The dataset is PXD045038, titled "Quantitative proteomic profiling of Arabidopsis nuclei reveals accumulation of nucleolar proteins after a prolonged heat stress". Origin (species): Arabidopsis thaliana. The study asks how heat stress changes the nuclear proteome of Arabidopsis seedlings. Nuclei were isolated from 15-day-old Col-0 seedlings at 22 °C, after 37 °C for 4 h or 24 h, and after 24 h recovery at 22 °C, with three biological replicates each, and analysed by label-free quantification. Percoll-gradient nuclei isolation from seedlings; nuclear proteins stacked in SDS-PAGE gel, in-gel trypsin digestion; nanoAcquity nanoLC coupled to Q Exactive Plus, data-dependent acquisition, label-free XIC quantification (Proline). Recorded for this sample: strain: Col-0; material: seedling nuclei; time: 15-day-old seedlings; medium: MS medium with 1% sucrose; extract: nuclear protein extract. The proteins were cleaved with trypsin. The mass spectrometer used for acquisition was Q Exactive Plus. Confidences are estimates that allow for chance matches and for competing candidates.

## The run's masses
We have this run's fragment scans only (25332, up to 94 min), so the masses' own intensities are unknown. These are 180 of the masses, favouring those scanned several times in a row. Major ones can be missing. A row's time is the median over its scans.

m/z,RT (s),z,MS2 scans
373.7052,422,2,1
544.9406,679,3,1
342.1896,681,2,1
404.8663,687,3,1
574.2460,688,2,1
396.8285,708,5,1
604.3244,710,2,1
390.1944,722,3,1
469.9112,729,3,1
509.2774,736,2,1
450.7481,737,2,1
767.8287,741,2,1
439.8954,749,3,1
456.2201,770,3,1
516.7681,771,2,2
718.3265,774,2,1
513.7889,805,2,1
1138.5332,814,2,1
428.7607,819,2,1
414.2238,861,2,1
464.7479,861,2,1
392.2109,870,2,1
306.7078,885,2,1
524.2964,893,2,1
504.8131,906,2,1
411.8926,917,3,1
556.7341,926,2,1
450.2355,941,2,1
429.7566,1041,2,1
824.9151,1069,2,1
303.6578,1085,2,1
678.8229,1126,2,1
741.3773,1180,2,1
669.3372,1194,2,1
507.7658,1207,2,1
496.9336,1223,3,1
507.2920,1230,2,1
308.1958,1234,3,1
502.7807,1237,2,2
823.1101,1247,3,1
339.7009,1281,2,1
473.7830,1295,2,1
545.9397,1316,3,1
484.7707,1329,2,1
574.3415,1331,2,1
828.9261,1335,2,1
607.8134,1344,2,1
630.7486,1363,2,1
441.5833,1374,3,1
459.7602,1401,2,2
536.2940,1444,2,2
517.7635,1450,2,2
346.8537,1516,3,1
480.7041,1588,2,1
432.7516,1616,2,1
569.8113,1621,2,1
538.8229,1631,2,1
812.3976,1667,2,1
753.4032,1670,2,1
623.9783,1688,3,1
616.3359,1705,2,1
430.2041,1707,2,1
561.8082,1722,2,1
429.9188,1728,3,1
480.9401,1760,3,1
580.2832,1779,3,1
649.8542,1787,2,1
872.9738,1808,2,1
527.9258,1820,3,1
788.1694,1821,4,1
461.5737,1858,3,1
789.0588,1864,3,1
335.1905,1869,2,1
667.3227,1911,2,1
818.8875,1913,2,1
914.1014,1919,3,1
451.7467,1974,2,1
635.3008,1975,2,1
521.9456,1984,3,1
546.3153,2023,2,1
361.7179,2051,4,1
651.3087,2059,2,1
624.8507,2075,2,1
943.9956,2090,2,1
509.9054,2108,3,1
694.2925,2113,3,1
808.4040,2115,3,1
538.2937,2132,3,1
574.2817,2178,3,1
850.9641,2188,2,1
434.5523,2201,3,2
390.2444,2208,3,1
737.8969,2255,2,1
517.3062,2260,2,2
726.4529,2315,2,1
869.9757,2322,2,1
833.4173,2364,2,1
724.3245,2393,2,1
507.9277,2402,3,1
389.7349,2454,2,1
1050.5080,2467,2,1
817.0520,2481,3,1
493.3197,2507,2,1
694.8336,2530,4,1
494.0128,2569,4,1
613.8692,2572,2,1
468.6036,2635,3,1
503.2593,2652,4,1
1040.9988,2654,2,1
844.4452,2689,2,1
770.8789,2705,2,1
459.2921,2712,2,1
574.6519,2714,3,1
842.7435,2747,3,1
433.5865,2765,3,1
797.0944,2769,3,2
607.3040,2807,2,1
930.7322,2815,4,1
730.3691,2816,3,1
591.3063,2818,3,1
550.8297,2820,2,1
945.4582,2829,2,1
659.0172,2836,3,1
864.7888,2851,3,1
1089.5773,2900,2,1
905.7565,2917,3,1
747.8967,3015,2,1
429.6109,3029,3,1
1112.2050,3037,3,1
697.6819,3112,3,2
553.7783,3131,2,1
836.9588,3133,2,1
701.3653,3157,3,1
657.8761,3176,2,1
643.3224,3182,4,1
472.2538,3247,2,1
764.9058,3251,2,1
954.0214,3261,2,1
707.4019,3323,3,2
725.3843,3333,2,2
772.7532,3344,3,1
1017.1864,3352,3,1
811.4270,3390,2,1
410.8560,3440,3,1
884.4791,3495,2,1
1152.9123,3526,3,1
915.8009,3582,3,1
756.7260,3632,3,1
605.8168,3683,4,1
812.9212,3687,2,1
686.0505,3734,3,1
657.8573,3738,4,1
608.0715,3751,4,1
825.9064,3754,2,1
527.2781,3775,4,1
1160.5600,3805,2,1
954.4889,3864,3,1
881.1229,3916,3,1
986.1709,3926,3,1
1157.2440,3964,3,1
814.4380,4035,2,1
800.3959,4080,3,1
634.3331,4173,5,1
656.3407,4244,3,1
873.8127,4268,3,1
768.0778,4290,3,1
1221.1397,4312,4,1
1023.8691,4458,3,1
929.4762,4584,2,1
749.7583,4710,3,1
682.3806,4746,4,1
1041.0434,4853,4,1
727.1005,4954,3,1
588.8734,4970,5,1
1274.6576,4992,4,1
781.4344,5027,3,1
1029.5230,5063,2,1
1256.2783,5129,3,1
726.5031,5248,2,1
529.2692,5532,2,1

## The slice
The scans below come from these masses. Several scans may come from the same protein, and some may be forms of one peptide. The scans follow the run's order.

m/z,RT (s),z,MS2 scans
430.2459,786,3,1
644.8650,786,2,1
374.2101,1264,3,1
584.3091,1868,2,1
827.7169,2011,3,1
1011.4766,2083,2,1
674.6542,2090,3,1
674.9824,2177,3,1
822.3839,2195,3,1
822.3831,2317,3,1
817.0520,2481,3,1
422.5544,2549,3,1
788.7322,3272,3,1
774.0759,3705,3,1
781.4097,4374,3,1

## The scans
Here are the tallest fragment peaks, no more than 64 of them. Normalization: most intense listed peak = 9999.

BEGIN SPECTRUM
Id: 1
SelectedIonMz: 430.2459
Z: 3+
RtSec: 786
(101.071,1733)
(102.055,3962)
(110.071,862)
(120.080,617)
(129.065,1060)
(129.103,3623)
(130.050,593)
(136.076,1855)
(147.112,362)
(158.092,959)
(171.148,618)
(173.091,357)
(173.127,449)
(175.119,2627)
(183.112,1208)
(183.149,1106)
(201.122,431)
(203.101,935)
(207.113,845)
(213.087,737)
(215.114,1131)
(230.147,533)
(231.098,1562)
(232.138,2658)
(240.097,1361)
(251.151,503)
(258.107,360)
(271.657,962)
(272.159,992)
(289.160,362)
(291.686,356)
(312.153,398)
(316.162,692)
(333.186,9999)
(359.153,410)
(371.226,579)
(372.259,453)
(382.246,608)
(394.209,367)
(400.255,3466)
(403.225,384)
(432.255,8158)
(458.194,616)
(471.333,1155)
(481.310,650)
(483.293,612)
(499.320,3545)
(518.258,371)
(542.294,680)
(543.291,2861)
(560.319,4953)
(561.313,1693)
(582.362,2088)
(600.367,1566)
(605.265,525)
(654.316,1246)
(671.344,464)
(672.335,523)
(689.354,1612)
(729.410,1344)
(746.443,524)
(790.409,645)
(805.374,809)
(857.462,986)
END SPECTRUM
Explained peaks:
175.119: y1 +R
232.138: y2 +G
333.186: y3 +T
432.255: y4 +V
560.319: y5 +Q
689.354: y6 +E
790.409: y7 +T
230.147: b2 +KT
400.255: b4 +AV
499.320: b5 +V
600.367: b6 +T
729.410: b7 +E
857.462: b8 +Q
158.092: y1-NH3
215.114: y2-NH3
316.162: y3-NH3
542.294: y5-H2O
543.291: y5-NH3
271.657: y5-H2O^2+
671.344: y6-H2O
672.335: y6-NH3
382.246: b4-H2O
481.310: b5-H2O
582.362: b6-H2O
291.686: b6-H2O^2+
372.259: a4
173.091: internal TA
173.127: internal VT-CO
183.112: internal VT-H2O
201.122: internal VT
203.101: internal TE-CO
213.087: internal TE-H2O
231.098: internal TE
240.097: internal EQ-H2O
258.107: internal EQ
272.159: internal TAV
359.153: internal TEQ
371.226: internal TAVV
101.071: Q immonium
102.055: E immonium
Suggested sequence: KTAVVTEQVTGR
Posterior probability: 0.99
Source protein: Aldose 1-epimerase (T23J7.130, Q9STT3)

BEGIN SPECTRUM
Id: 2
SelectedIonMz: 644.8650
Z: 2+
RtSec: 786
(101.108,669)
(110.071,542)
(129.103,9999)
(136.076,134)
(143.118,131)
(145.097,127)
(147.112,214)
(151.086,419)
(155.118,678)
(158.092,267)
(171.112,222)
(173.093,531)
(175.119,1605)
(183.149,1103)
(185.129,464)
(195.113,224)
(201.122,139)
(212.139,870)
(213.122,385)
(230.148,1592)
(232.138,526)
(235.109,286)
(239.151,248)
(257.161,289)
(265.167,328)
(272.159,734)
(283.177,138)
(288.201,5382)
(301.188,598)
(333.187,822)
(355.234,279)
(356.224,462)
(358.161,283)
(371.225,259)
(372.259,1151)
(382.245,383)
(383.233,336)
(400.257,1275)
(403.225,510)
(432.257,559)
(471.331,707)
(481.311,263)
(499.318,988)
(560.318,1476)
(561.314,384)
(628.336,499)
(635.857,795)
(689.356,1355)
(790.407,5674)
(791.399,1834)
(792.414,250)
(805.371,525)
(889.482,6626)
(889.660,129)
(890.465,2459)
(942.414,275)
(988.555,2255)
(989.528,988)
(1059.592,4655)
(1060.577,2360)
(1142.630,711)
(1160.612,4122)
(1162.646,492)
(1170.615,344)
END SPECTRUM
The same neutral mass as scan 1, in a different charge state and at about the same time. The peaks in common include scan 1's b5, y1, y2, y3, y4, y5, y6 and y7.
Explained peaks:
175.119: y1 +R
232.138: y2 +G
333.187: y3 +T
432.257: y4 +V
560.318: y5 +Q
689.356: y6 +E
790.407: y7 +T
889.482: y8 +V
988.555: y9 +V
1059.592: y10 +A
1160.612: y11 +T
230.148: b2 +KT
301.188: b3 +A
400.257: b4 +V
499.318: b5 +V
158.092: y1-NH3
1142.630: y11-H2O
212.139: b2-H2O
213.122: b2-NH3
283.177: b3-H2O
382.245: b4-H2O
383.233: b4-NH3
481.311: b5-H2O
101.108: a1
372.259: a4
471.331: a5
635.857: parent-H2O^2+
143.118: internal AV-CO
145.097: internal TA-CO
171.112: internal AV
173.093: internal TA
201.122: internal VT
272.159: internal TAV
Suggested sequence: KTAVVTEQVTGR
Posterior probability: 0.99
Source protein: Aldose 1-epimerase (T23J7.130, Q9STT3)

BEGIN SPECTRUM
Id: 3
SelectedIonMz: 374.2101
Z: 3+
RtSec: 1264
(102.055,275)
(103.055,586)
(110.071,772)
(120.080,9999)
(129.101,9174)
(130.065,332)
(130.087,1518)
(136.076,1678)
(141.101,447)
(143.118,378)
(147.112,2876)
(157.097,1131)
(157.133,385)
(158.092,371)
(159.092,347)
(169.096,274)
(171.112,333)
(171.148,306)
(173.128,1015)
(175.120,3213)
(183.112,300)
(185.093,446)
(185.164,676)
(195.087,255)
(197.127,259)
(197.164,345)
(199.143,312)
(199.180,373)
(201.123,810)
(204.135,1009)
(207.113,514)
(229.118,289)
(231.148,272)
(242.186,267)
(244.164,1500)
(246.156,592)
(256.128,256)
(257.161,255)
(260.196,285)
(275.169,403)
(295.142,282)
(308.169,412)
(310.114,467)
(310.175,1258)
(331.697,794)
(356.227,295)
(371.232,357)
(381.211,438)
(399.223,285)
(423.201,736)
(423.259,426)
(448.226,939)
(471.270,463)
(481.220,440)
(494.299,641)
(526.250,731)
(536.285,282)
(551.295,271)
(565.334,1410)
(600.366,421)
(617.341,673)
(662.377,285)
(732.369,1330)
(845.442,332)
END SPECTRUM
Explained peaks:
147.112: y1 +K
310.175: y2 +Y
423.259: y3 +L
617.341: y5 +GH
732.369: y6 +N(deam)
845.442: y7 +L
129.101: y1-H2O
130.087: y1-NH3
308.169: internal GHL
310.114: internal N(deam)GH
423.201: internal LN(deam)GH
110.071: H immonium
120.080: F immonium
136.076: Y immonium
Suggested sequence: FKLN(deam)GHLYK
Posterior probability: 0.99
Source protein: Aldose 1-epimerase (T23J7.130, Q9STT3)

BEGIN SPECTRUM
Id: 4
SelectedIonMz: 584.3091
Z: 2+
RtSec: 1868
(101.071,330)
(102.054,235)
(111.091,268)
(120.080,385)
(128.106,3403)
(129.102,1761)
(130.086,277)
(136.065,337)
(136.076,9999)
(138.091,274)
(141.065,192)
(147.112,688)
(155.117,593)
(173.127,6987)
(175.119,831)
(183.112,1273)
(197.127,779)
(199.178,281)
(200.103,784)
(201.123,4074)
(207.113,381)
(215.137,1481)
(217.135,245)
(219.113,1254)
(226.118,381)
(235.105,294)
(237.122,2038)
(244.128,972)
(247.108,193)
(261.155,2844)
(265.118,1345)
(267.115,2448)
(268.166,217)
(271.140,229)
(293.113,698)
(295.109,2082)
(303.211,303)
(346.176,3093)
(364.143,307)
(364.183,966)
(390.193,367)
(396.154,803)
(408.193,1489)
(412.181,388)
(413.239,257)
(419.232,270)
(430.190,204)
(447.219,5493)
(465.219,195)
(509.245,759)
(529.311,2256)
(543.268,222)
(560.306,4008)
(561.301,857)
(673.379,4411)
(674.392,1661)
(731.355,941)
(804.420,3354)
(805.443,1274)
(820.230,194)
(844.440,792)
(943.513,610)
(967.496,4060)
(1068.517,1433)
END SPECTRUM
Explained peaks:
147.112: y1 +K
261.155: y2 +N
390.193: y3 +E
447.219: y4 +G
560.306: y5 +I
673.379: y6 +L
804.420: y7 +M
967.496: y8 +Y
201.123: b2 +VT
364.183: b3 +Y
129.102: y1-H2O
130.086: y1-NH3
244.128: y2-NH3
430.190: y4-NH3
543.268: y5-NH3
183.112: b2-H2O
346.176: b3-H2O
173.127: a2
237.122: internal TY-CO
247.108: internal TY-H2O
265.118: internal TY
267.115: internal YM-CO
295.109: internal YM
396.154: internal TYM
408.193: internal YML
413.239: internal LIGE
102.054: E immonium
136.076: Y immonium
Suggested sequence: VTYMLIGENK
Posterior probability: 0.99
Source protein: Aldose 1-epimerase (T23J7.130, Q9STT3)

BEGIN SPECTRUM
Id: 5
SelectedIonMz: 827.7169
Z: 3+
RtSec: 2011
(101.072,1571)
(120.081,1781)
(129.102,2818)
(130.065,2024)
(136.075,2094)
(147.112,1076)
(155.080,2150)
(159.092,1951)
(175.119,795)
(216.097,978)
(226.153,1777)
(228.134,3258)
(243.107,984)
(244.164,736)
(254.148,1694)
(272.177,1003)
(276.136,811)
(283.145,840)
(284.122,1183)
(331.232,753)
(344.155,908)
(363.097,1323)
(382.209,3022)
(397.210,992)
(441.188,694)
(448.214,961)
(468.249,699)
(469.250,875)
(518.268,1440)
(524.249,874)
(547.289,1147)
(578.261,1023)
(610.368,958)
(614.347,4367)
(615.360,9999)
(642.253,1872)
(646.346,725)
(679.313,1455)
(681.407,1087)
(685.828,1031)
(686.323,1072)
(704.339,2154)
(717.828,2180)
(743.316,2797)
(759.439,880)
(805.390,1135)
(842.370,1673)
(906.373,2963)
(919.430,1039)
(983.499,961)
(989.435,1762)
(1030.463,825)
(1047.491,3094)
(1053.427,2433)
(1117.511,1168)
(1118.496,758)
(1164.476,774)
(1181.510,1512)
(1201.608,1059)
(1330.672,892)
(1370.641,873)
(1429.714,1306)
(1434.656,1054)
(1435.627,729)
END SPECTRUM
Explained peaks:
147.112: y1 +K
441.188: y3 +MM(diox)
642.253: y5 +SN
743.316: y6 +T
906.373: y7 +Y
1053.427: y8 +F
1181.510: y9 +Q
1434.656: y12 +PGV
717.828: y12^2+
276.136: b2 +KM(ox)
518.268: b4 +EL
704.339: b5 +W
805.390: b6 +T
919.430: b7 +N
1047.491: b8 +Q
524.249: b8^2+
129.102: y1-H2O
1164.476: y9-NH3
686.323: b5-H2O
983.499: b8-CH4SO
1030.463: b8-NH3
254.148: internal PGV
344.155: internal TNQ
382.209: internal QPGV
101.072: Q immonium
120.081: F immonium
136.075: Y immonium
159.092: W immonium
Suggested sequence: KM(ox)ELWTNQPGVQFYTSNMM(diox)K
Posterior probability: 0.45
Alternative assignments: KM(ox)ELWTNQPGVQFYTSNM(diox)MK - 0.45
Source protein: Aldose 1-epimerase (T23J7.130, Q9STT3)

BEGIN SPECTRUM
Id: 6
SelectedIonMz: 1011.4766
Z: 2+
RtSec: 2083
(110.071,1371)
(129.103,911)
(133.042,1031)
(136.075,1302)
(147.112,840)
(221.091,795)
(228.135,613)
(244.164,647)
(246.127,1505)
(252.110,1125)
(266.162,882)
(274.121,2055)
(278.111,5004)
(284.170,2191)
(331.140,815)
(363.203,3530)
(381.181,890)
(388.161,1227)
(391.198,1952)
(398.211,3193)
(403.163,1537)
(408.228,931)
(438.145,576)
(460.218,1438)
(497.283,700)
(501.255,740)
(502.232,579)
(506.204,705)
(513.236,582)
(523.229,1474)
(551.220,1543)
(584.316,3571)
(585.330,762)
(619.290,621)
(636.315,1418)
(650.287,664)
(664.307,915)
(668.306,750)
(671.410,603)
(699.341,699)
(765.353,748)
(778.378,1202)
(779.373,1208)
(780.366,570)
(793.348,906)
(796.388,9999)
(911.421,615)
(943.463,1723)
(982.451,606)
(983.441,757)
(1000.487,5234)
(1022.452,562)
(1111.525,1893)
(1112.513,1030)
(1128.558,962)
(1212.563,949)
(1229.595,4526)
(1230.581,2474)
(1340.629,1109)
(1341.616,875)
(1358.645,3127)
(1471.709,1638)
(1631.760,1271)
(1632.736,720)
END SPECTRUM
Explained peaks:
147.112: y1 +K
284.170: y2 +H
398.211: y3 +N
497.283: y4 +V
584.316: y5 +S
699.341: y6 +D
796.388: y7 +P
943.463: y8 +F
1000.487: y9 +G
1128.558: y10 +Q
1229.595: y11 +T
1358.645: y12 +E
1471.709: y13 +L
1631.760: y14 +C(cam)
221.091: b2 +YG
278.111: b3 +G
391.198: b4 +L
551.220: b5 +C(cam)
664.307: b6 +L
793.348: b7 +E
1022.452: b9 +TQ
129.103: y1-H2O
266.162: y2-H2O
381.181: y3-NH3
778.378: y7-H2O
779.373: y7-NH3
983.441: y9-NH3
1111.525: y10-NH3
1212.563: y11-NH3
1340.629: y12-H2O
1341.616: y12-NH3
363.203: a4
523.229: a5
636.315: a6
765.353: a7
228.135: internal GGL
246.127: internal LC(cam)-CO
252.110: internal NH
274.121: internal LC(cam)
331.140: internal GLC(cam)
388.161: internal GGLC(cam)
403.163: internal C(cam)LE
650.287: internal PDSVNH
110.071: H immonium
133.042: C(cam) immonium
136.075: Y immonium
Suggested sequence: YGGLC(cam)LETQGFPDSVNHK
Posterior probability: 0.99
Source protein: Aldose 1-epimerase (T23J7.130, Q9STT3)

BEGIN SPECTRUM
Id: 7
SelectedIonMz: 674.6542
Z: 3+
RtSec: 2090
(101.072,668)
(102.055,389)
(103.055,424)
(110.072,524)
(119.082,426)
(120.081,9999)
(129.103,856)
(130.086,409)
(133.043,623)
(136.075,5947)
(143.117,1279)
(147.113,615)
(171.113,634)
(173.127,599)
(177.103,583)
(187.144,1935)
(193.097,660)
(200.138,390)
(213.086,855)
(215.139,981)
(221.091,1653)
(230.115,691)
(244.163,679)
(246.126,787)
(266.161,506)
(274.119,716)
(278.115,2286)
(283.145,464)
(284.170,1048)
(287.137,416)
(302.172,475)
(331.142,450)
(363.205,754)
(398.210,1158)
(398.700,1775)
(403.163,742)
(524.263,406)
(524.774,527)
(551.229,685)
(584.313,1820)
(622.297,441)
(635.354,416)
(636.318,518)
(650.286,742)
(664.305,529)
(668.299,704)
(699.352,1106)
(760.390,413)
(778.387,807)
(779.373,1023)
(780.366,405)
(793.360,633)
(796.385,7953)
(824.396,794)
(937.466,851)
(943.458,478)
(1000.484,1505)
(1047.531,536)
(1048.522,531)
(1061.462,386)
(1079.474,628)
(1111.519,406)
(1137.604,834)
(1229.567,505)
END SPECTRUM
Same neutral mass as scan 6, at another charge and at about the same time. Recurring here: scan 6's y1, y2, y3, y5, y6, y7, y8 and y9.
Explained peaks:
147.113: y1 +K
284.170: y2 +H
398.210: y3 +N
584.313: y5 +SV
699.352: y6 +D
796.385: y7 +P
398.700: y7^2+
943.458: y8 +F
1000.484: y9 +G
1229.567: y11 +TQ
221.091: b2 +YG
278.115: b3 +G
551.229: b5 +LC(cam)
664.305: b6 +L
793.360: b7 +E
1079.474: b10 +TQG
129.103: y1-H2O
130.086: y1-NH3
266.161: y2-H2O
778.387: y7-H2O
779.373: y7-NH3
1111.519: y10-NH3
1061.462: b10-H2O
193.097: a2
636.318: a6
143.117: internal GL-CO
171.113: internal GL
213.086: internal PD
230.115: internal TQ
246.126: internal LC(cam)-CO
274.119: internal LC(cam)
331.142: internal GLC(cam)
403.163: internal C(cam)LE
650.286: internal PDSVNH
101.072: Q immonium
102.055: E immonium
110.072: H immonium
120.081: F immonium
133.043: C(cam) immonium
136.075: Y immonium
Suggested sequence: YGGLC(cam)LETQGFPDSVNHK
Posterior probability: 0.99
Source protein: Aldose 1-epimerase (T23J7.130, Q9STT3)

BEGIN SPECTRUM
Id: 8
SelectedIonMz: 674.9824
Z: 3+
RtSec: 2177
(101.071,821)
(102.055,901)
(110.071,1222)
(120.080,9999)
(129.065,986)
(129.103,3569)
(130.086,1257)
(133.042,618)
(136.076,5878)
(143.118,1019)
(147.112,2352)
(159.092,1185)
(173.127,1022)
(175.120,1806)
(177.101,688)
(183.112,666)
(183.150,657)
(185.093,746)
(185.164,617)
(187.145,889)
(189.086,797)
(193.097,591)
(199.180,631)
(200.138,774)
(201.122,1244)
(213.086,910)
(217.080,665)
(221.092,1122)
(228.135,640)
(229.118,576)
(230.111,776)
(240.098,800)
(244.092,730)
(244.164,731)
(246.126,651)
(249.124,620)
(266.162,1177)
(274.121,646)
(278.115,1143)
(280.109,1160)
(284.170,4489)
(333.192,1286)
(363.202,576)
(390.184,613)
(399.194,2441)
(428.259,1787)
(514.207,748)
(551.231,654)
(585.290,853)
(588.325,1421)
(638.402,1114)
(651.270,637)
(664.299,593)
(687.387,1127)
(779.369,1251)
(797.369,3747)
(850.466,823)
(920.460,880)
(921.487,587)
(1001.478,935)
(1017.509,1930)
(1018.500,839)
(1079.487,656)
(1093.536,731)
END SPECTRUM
Against scan 7, this peptide measures about 0.98 Da heavier. Recurring here: scan 7's b2, b3, b5, b10, y1 and y2. Moved by the same mass: that scan's y3 to 399.194, y5 to 585.290, y7 to 797.369, y9 to 1001.478.
Explained peaks:
147.112: y1 +K
284.170: y2 +H
399.194: y3 +N(deam)
585.290: y5 +SV
797.369: y7 +PD
1001.478: y9 +GF
221.092: b2 +YG
278.115: b3 +G
551.231: b5 +LC(cam)
1079.487: b10
129.103: y1-H2O
130.086: y1-NH3
266.162: y2-H2O
779.369: y7-H2O
390.184: y7-H2O^2+
193.097: a2
185.093: internal PD-CO
213.086: internal PD
228.135: internal GGL
230.111: internal TQ
246.126: internal LC(cam)-CO
274.121: internal LC(cam)
651.270: internal PDSVN(deam)H
101.071: Q immonium
102.055: E immonium
110.071: H immonium
120.080: F immonium
133.042: C(cam) immonium
136.076: Y immonium
Suggested sequence: YGGLC(cam)LETQGFPDSVN(deam)HK
Posterior probability: 0.98
Source protein: Aldose 1-epimerase (T23J7.130, Q9STT3)

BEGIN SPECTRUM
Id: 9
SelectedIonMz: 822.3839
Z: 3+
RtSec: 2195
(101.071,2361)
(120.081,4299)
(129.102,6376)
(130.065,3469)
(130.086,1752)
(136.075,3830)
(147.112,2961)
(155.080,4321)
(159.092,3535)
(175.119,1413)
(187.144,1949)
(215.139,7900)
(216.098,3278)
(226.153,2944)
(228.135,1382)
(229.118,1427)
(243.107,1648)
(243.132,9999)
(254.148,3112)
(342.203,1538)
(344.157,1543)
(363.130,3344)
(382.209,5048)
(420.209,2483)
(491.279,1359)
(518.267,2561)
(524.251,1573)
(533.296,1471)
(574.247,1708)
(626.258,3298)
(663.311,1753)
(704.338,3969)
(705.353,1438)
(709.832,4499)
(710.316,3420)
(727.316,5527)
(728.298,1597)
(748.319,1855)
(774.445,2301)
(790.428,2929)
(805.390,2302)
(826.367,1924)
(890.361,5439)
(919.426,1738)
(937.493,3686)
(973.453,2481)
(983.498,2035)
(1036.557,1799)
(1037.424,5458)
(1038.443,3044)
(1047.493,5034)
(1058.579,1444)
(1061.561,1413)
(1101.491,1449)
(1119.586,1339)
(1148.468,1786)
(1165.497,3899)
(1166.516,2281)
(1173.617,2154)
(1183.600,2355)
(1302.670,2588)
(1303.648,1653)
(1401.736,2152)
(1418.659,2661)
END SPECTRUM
Explained peaks:
147.112: y1 +K
626.258: y5
727.316: y6 +T
890.361: y7 +Y
1037.424: y8 +F
1165.497: y9 +Q
1418.659: y12 +PGV
709.832: y12^2+
518.267: b4
704.338: b5 +W
805.390: b6 +T
919.426: b7 +N
1047.493: b8 +Q
524.251: b8^2+
129.102: y1-H2O
130.086: y1-NH3
663.311: y6-CH4SO
1148.468: y9-NH3
574.247: y9-H2O^2+
344.157: b5-NH3^2+
983.498: b8-CH4SO
254.148: internal PGV
382.209: internal QPGV
101.071: Q immonium
120.081: F immonium
136.075: Y immonium
159.092: W immonium
Suggested sequence: KM(ox)ELWTNQPGVQFYTSNM(ox)MK
Posterior probability: 0.60
Alternative assignments: KM(ox)ELWTNQPGVQFYTSNMM(ox)K - 0.40
Source protein: Aldose 1-epimerase (T23J7.130, Q9STT3)

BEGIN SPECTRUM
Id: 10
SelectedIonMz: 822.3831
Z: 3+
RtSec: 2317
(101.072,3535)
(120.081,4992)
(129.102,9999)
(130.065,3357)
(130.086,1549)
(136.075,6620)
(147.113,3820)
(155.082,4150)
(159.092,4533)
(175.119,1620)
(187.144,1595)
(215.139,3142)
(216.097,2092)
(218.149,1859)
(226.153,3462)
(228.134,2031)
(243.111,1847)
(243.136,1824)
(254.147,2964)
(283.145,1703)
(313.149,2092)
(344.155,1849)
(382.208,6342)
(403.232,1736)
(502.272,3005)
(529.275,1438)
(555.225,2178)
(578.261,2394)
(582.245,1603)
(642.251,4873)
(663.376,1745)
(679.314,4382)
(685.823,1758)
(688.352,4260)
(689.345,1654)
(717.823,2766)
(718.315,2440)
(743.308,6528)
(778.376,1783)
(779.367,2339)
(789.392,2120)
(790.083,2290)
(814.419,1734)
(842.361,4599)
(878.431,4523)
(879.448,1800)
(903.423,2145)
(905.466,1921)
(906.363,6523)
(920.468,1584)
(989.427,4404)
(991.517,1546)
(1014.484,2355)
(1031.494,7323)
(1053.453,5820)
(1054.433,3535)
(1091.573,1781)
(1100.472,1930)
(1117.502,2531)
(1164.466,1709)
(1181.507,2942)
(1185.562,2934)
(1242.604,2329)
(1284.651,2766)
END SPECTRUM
Explained peaks:
147.113: y1 +K
555.225: y4 +NM(ox)M(ox)
642.251: y5 +S
743.308: y6 +T
906.363: y7 +Y
1053.453: y8 +F
1181.507: y9 +Q
717.823: y12^2+ +PGV
502.272: b4
688.352: b5 +W
789.392: b6 +T
903.423: b7 +N
1031.494: b8 +Q
1185.562: b10 +PG
1284.651: b11 +V
129.102: y1-H2O
130.086: y1-NH3
578.261: y5-CH4SO
1117.502: y9-CH4SO
1164.466: y9-NH3
582.245: y9-H2O^2+
685.823: y12-CH4SO^2+
1014.484: b8-NH3
155.082: internal PG
215.139: internal EL-CO
216.097: internal TN
228.134: internal VQ
243.111: internal NQ
243.136: internal EL
344.155: internal TNQ
382.208: internal QPGV
529.275: internal PGVQF
101.072: Q immonium
120.081: F immonium
136.075: Y immonium
159.092: W immonium
Suggested sequence: KMELWTNQPGVQFYTSNM(ox)M(ox)K
Posterior probability: 0.99
Source protein: Aldose 1-epimerase (T23J7.130, Q9STT3)

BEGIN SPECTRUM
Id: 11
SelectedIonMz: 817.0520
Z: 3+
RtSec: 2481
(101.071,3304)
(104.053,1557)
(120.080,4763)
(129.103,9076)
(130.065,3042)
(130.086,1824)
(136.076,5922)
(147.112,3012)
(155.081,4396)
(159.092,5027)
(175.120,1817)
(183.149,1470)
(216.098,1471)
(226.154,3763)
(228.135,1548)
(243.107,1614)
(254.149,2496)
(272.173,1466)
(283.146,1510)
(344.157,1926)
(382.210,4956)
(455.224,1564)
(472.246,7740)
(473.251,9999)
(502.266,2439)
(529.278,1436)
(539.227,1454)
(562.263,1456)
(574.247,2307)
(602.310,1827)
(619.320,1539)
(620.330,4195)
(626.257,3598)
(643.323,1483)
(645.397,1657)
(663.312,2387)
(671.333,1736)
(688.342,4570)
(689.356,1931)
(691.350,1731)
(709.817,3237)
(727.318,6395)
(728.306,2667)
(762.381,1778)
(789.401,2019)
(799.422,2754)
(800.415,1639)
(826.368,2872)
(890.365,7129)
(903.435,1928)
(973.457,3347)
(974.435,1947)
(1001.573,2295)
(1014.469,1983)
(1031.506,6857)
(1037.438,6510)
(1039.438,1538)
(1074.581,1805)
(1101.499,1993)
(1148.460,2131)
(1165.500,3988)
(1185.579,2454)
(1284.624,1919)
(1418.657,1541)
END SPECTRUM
Compared with scan 10, the neutral mass is about 15.99 Da lighter. Shared peaks include that scan's b4, b5, b6, b7, b8, b10, b11 and y1. Shifted by that mass: scan 10's y4 to 539.227, y5 to 626.257, y6 to 727.318, y7 to 890.365, y8 to 1037.438.
Explained peaks:
147.112: y1 +K
539.227: y4 +NM(ox)M
626.257: y5 +S
727.318: y6 +T
890.365: y7 +Y
1037.438: y8 +F
1165.500: y9 +Q
1418.657: y12 +PGV
709.817: y12^2+
974.435: y16^2+
502.266: b4
688.342: b5 +W
789.401: b6 +T
903.435: b7 +N
1031.506: b8 +Q
1185.579: b10 +PG
1284.624: b11 +V
129.103: y1-H2O
130.086: y1-NH3
562.263: y5-CH4SO
663.312: y6-CH4SO
826.368: y7-CH4SO
1101.499: y9-CH4SO
1148.460: y9-NH3
574.247: y9-H2O^2+
671.333: b5-NH3
1014.469: b8-NH3
155.081: internal PG
216.098: internal TN
228.135: internal VQ
243.107: internal NQ
254.149: internal PGV
344.157: internal TNQ
529.278: internal PGVQF
101.071: Q immonium
104.053: M immonium
120.080: F immonium
136.076: Y immonium
159.092: W immonium
Suggested sequence: KMELWTNQPGVQFYTSNM(ox)MK
Posterior probability: 0.60
Alternative assignments: KMELWTNQPGVQFYTSNMM(ox)K - 0.40
Source protein: Aldose 1-epimerase (T23J7.130, Q9STT3)

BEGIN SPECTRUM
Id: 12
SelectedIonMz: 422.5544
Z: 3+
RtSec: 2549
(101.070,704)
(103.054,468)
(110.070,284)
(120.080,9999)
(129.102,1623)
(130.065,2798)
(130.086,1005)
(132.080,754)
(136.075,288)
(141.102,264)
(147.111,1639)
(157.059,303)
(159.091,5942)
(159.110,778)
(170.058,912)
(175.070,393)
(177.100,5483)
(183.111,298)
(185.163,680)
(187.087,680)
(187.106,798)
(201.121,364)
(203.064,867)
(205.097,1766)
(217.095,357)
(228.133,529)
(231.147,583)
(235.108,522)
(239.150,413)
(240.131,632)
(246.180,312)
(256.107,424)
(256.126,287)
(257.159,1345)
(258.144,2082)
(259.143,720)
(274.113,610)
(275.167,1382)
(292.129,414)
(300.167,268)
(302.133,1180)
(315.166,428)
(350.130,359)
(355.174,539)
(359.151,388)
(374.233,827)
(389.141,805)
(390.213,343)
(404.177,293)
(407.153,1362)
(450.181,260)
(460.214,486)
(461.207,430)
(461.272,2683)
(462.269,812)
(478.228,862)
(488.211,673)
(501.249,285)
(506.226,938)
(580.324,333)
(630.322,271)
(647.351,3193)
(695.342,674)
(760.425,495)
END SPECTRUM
Explained peaks:
147.111: y1 +K
275.167: y2 +Q
374.233: y3 +V
461.272: y4 +S
647.351: y5 +W
760.425: y6 +I
205.097: b2 +GF
292.129: b3 +S
407.153: b4 +D
506.226: b5 +V
129.102: y1-H2O
130.086: y1-NH3
257.159: y2-H2O
258.144: y2-NH3
630.322: y5-NH3
187.087: b2-H2O
274.113: b3-H2O
389.141: b4-H2O
488.211: b5-H2O
177.100: a2
478.228: a5
159.110: internal SV-CO
175.070: internal SD-CO
187.106: internal SV
203.064: internal SD
217.095: internal FS-H2O
228.133: internal VQ
235.108: internal FS
300.167: internal IW
302.133: internal SDV
315.166: internal SVQ
350.130: internal FSD
101.070: Q immonium
120.080: F immonium
159.091: W immonium
Suggested sequence: GFSDVIWSVQK
Posterior probability: 0.99
Source protein: Aldose 1-epimerase (T23J7.130, Q9STT3)

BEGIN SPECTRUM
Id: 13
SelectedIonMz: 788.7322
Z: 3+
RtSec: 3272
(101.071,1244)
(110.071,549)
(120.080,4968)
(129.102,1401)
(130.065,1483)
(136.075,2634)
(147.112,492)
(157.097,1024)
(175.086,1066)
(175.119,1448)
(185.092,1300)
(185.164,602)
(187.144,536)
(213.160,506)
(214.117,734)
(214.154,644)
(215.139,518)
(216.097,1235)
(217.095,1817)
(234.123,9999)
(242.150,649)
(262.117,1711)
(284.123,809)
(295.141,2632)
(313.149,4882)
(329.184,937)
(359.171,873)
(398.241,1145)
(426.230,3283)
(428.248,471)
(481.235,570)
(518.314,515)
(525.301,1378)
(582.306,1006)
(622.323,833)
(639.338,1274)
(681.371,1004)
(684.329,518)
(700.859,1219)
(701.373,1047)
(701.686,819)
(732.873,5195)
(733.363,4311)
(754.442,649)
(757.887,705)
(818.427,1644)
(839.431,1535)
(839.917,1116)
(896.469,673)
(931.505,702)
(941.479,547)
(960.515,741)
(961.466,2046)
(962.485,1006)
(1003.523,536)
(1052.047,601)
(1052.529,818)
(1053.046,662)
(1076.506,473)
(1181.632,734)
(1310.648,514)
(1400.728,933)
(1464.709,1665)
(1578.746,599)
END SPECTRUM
Explained peaks:
175.119: y1 +R
582.306: y4 +M(ox)LF
681.371: y5 +V
818.427: y6 +H
931.505: y7 +L
1181.632: y9 +SY
1310.648: y10 +E
1464.709: y12 +PG
732.873: y12^2+
1578.746: y13 +N
839.431: y14^2+ +V
1003.523: y17^2+ +SQI
1052.047: y18^2+ +P
262.117: b2 +NF
359.171: b3 +P
1400.728: y12-CH4SO
234.123: a2
157.097: internal PS-CO
185.092: internal PS
185.164: internal IV-CO
213.160: internal IV
214.117: internal VN
214.154: internal QI-CO
216.097: internal SQ
242.150: internal QI
284.123: internal PGE
295.141: internal PSQ-H2O
313.149: internal PSQ
329.184: internal SQI
428.248: internal SQIV
525.301: internal PSQIV
101.071: Q immonium
110.071: H immonium
120.080: F immonium
136.075: Y immonium
Suggested sequence: NFPSQIVNPGESYLHVM(ox)LFR
Posterior probability: 0.99
Source protein: Aldose 1-epimerase (T23J7.130, Q9STT3)

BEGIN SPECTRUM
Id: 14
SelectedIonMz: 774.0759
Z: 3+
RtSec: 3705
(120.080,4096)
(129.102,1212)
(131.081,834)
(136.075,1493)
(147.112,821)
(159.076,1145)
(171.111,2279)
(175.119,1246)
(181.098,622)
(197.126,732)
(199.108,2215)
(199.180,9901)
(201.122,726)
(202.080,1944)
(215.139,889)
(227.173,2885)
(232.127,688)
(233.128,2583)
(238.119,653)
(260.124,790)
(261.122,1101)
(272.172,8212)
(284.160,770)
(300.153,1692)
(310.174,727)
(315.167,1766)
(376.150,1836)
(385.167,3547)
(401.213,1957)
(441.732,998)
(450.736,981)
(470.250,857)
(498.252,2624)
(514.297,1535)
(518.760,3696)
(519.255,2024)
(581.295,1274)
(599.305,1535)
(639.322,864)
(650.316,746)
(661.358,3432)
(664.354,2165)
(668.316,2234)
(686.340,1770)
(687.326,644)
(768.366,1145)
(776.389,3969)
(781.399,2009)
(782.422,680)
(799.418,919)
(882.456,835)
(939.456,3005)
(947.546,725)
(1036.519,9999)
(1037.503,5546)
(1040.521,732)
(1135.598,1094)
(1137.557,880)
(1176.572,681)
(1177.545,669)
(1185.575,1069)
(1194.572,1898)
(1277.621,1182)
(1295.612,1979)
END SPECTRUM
Explained peaks:
175.119: y1 +R
272.172: y2 +P
401.213: y3 +E
514.297: y4 +L
661.358: y5 +F
776.389: y6 +D
939.456: y7 +Y
1036.519: y8 +P
518.760: y8^2+
1137.557: y9 +T
1194.572: y10 +G
1295.612: y11 +T
227.173: b2 +LI
1176.572: y10-H2O
1177.545: y10-NH3
1277.621: y11-H2O
639.322: y11-H2O^2+
199.180: a2
131.081: internal TG-CO
159.076: internal TG
171.111: internal PT-CO
181.098: internal PT-H2O
197.126: internal IT-H2O
199.108: internal PT
201.122: internal SI
215.139: internal IT
233.128: internal PY-CO
260.124: internal TGT
261.122: internal PY
300.153: internal GEI
376.150: internal PYD
385.167: internal PTGE
498.252: internal PTGEI
599.305: internal PTGEIT
120.080: F immonium
136.075: Y immonium
Suggested sequence: LIPTGEITSITGTPYDFLEPR
Posterior probability: 0.99
Source protein: Aldose 1-epimerase (T23J7.130, Q9STT3)

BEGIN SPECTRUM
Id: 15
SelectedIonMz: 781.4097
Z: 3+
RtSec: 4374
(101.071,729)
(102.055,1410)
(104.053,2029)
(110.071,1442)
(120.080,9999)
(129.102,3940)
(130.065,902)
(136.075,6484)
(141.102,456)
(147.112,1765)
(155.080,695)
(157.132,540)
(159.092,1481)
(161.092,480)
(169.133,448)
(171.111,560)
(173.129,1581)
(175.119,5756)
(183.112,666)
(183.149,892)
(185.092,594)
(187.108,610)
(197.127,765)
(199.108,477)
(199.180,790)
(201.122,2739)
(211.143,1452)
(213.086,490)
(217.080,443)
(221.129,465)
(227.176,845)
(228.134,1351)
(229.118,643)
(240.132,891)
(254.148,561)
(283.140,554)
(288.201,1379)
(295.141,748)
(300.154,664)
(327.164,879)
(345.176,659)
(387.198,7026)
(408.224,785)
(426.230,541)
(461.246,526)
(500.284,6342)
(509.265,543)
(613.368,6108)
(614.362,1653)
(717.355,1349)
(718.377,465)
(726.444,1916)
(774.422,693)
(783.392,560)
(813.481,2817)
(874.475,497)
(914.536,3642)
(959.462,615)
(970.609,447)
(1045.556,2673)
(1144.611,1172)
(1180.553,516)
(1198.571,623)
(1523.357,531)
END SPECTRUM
Explained peaks:
175.119: y1 +R
387.198: y3 +PD
500.284: y4 +L
613.368: y5 +L
726.444: y6 +L
813.481: y7 +S
914.536: y8 +T
1045.556: y9 +M
718.377: y13^2+
345.176: b4
1198.571: b12
240.132: b3-H2O
327.164: b4-H2O
426.230: b5-H2O
1180.553: b12-H2O
171.111: internal AV
173.129: internal SL-CO
183.112: internal SL-H2O
183.149: internal LP-CO
185.092: internal PD-CO
187.108: internal SV
199.180: internal LL-CO
201.122: internal SL
211.143: internal LP
213.086: internal PD
227.176: internal LL
228.134: internal GAV
104.053: M immonium
120.080: F immonium
136.075: Y immonium
Suggested sequence: GSLSVTFTNYGAVMTSLLLPDR
Posterior probability: 0.99
Source protein: Aldose 1-epimerase (T23J7.130, Q9STT3)

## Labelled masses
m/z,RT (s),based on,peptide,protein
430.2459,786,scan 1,KTAVVTEQVTGR,T23J7.130
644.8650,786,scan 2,KTAVVTEQVTGR,T23J7.130
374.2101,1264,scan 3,FKLN(deam)GHLYK,T23J7.130
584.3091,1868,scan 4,VTYMLIGENK,T23J7.130
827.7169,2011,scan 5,KM(ox)ELWTNQPGVQFYTSNMM(diox)K (site uncertain),T23J7.130
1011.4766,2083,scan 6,YGGLC(cam)LETQGFPDSVNHK,T23J7.130
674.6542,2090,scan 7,YGGLC(cam)LETQGFPDSVNHK,T23J7.130
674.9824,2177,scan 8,YGGLC(cam)LETQGFPDSVN(deam)HK,T23J7.130
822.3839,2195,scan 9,KM(ox)ELWTNQPGVQFYTSNM(ox)MK (site uncertain),T23J7.130
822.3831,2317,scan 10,KMELWTNQPGVQFYTSNM(ox)M(ox)K,T23J7.130
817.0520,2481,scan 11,KMELWTNQPGVQFYTSNM(ox)MK (site uncertain),T23J7.130
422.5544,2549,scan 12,GFSDVIWSVQK,T23J7.130
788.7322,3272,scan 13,NFPSQIVNPGESYLHVM(ox)LFR,T23J7.130
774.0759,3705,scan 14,LIPTGEITSITGTPYDFLEPR,T23J7.130
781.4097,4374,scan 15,GSLSVTFTNYGAVMTSLLLPDR,T23J7.130

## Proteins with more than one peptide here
- Scans 1, 2, 3, 4, 5, 6, 7, 8, 9, 10, 11, 12, 13, 14 and 15: 9 peptides of Aldose 1-epimerase (T23J7.130, Q9STT3). These scans cover residues 39-60, 100-108, 124-134, 162-171, 224-244, 273-304 and 317-354 of its 358 residues.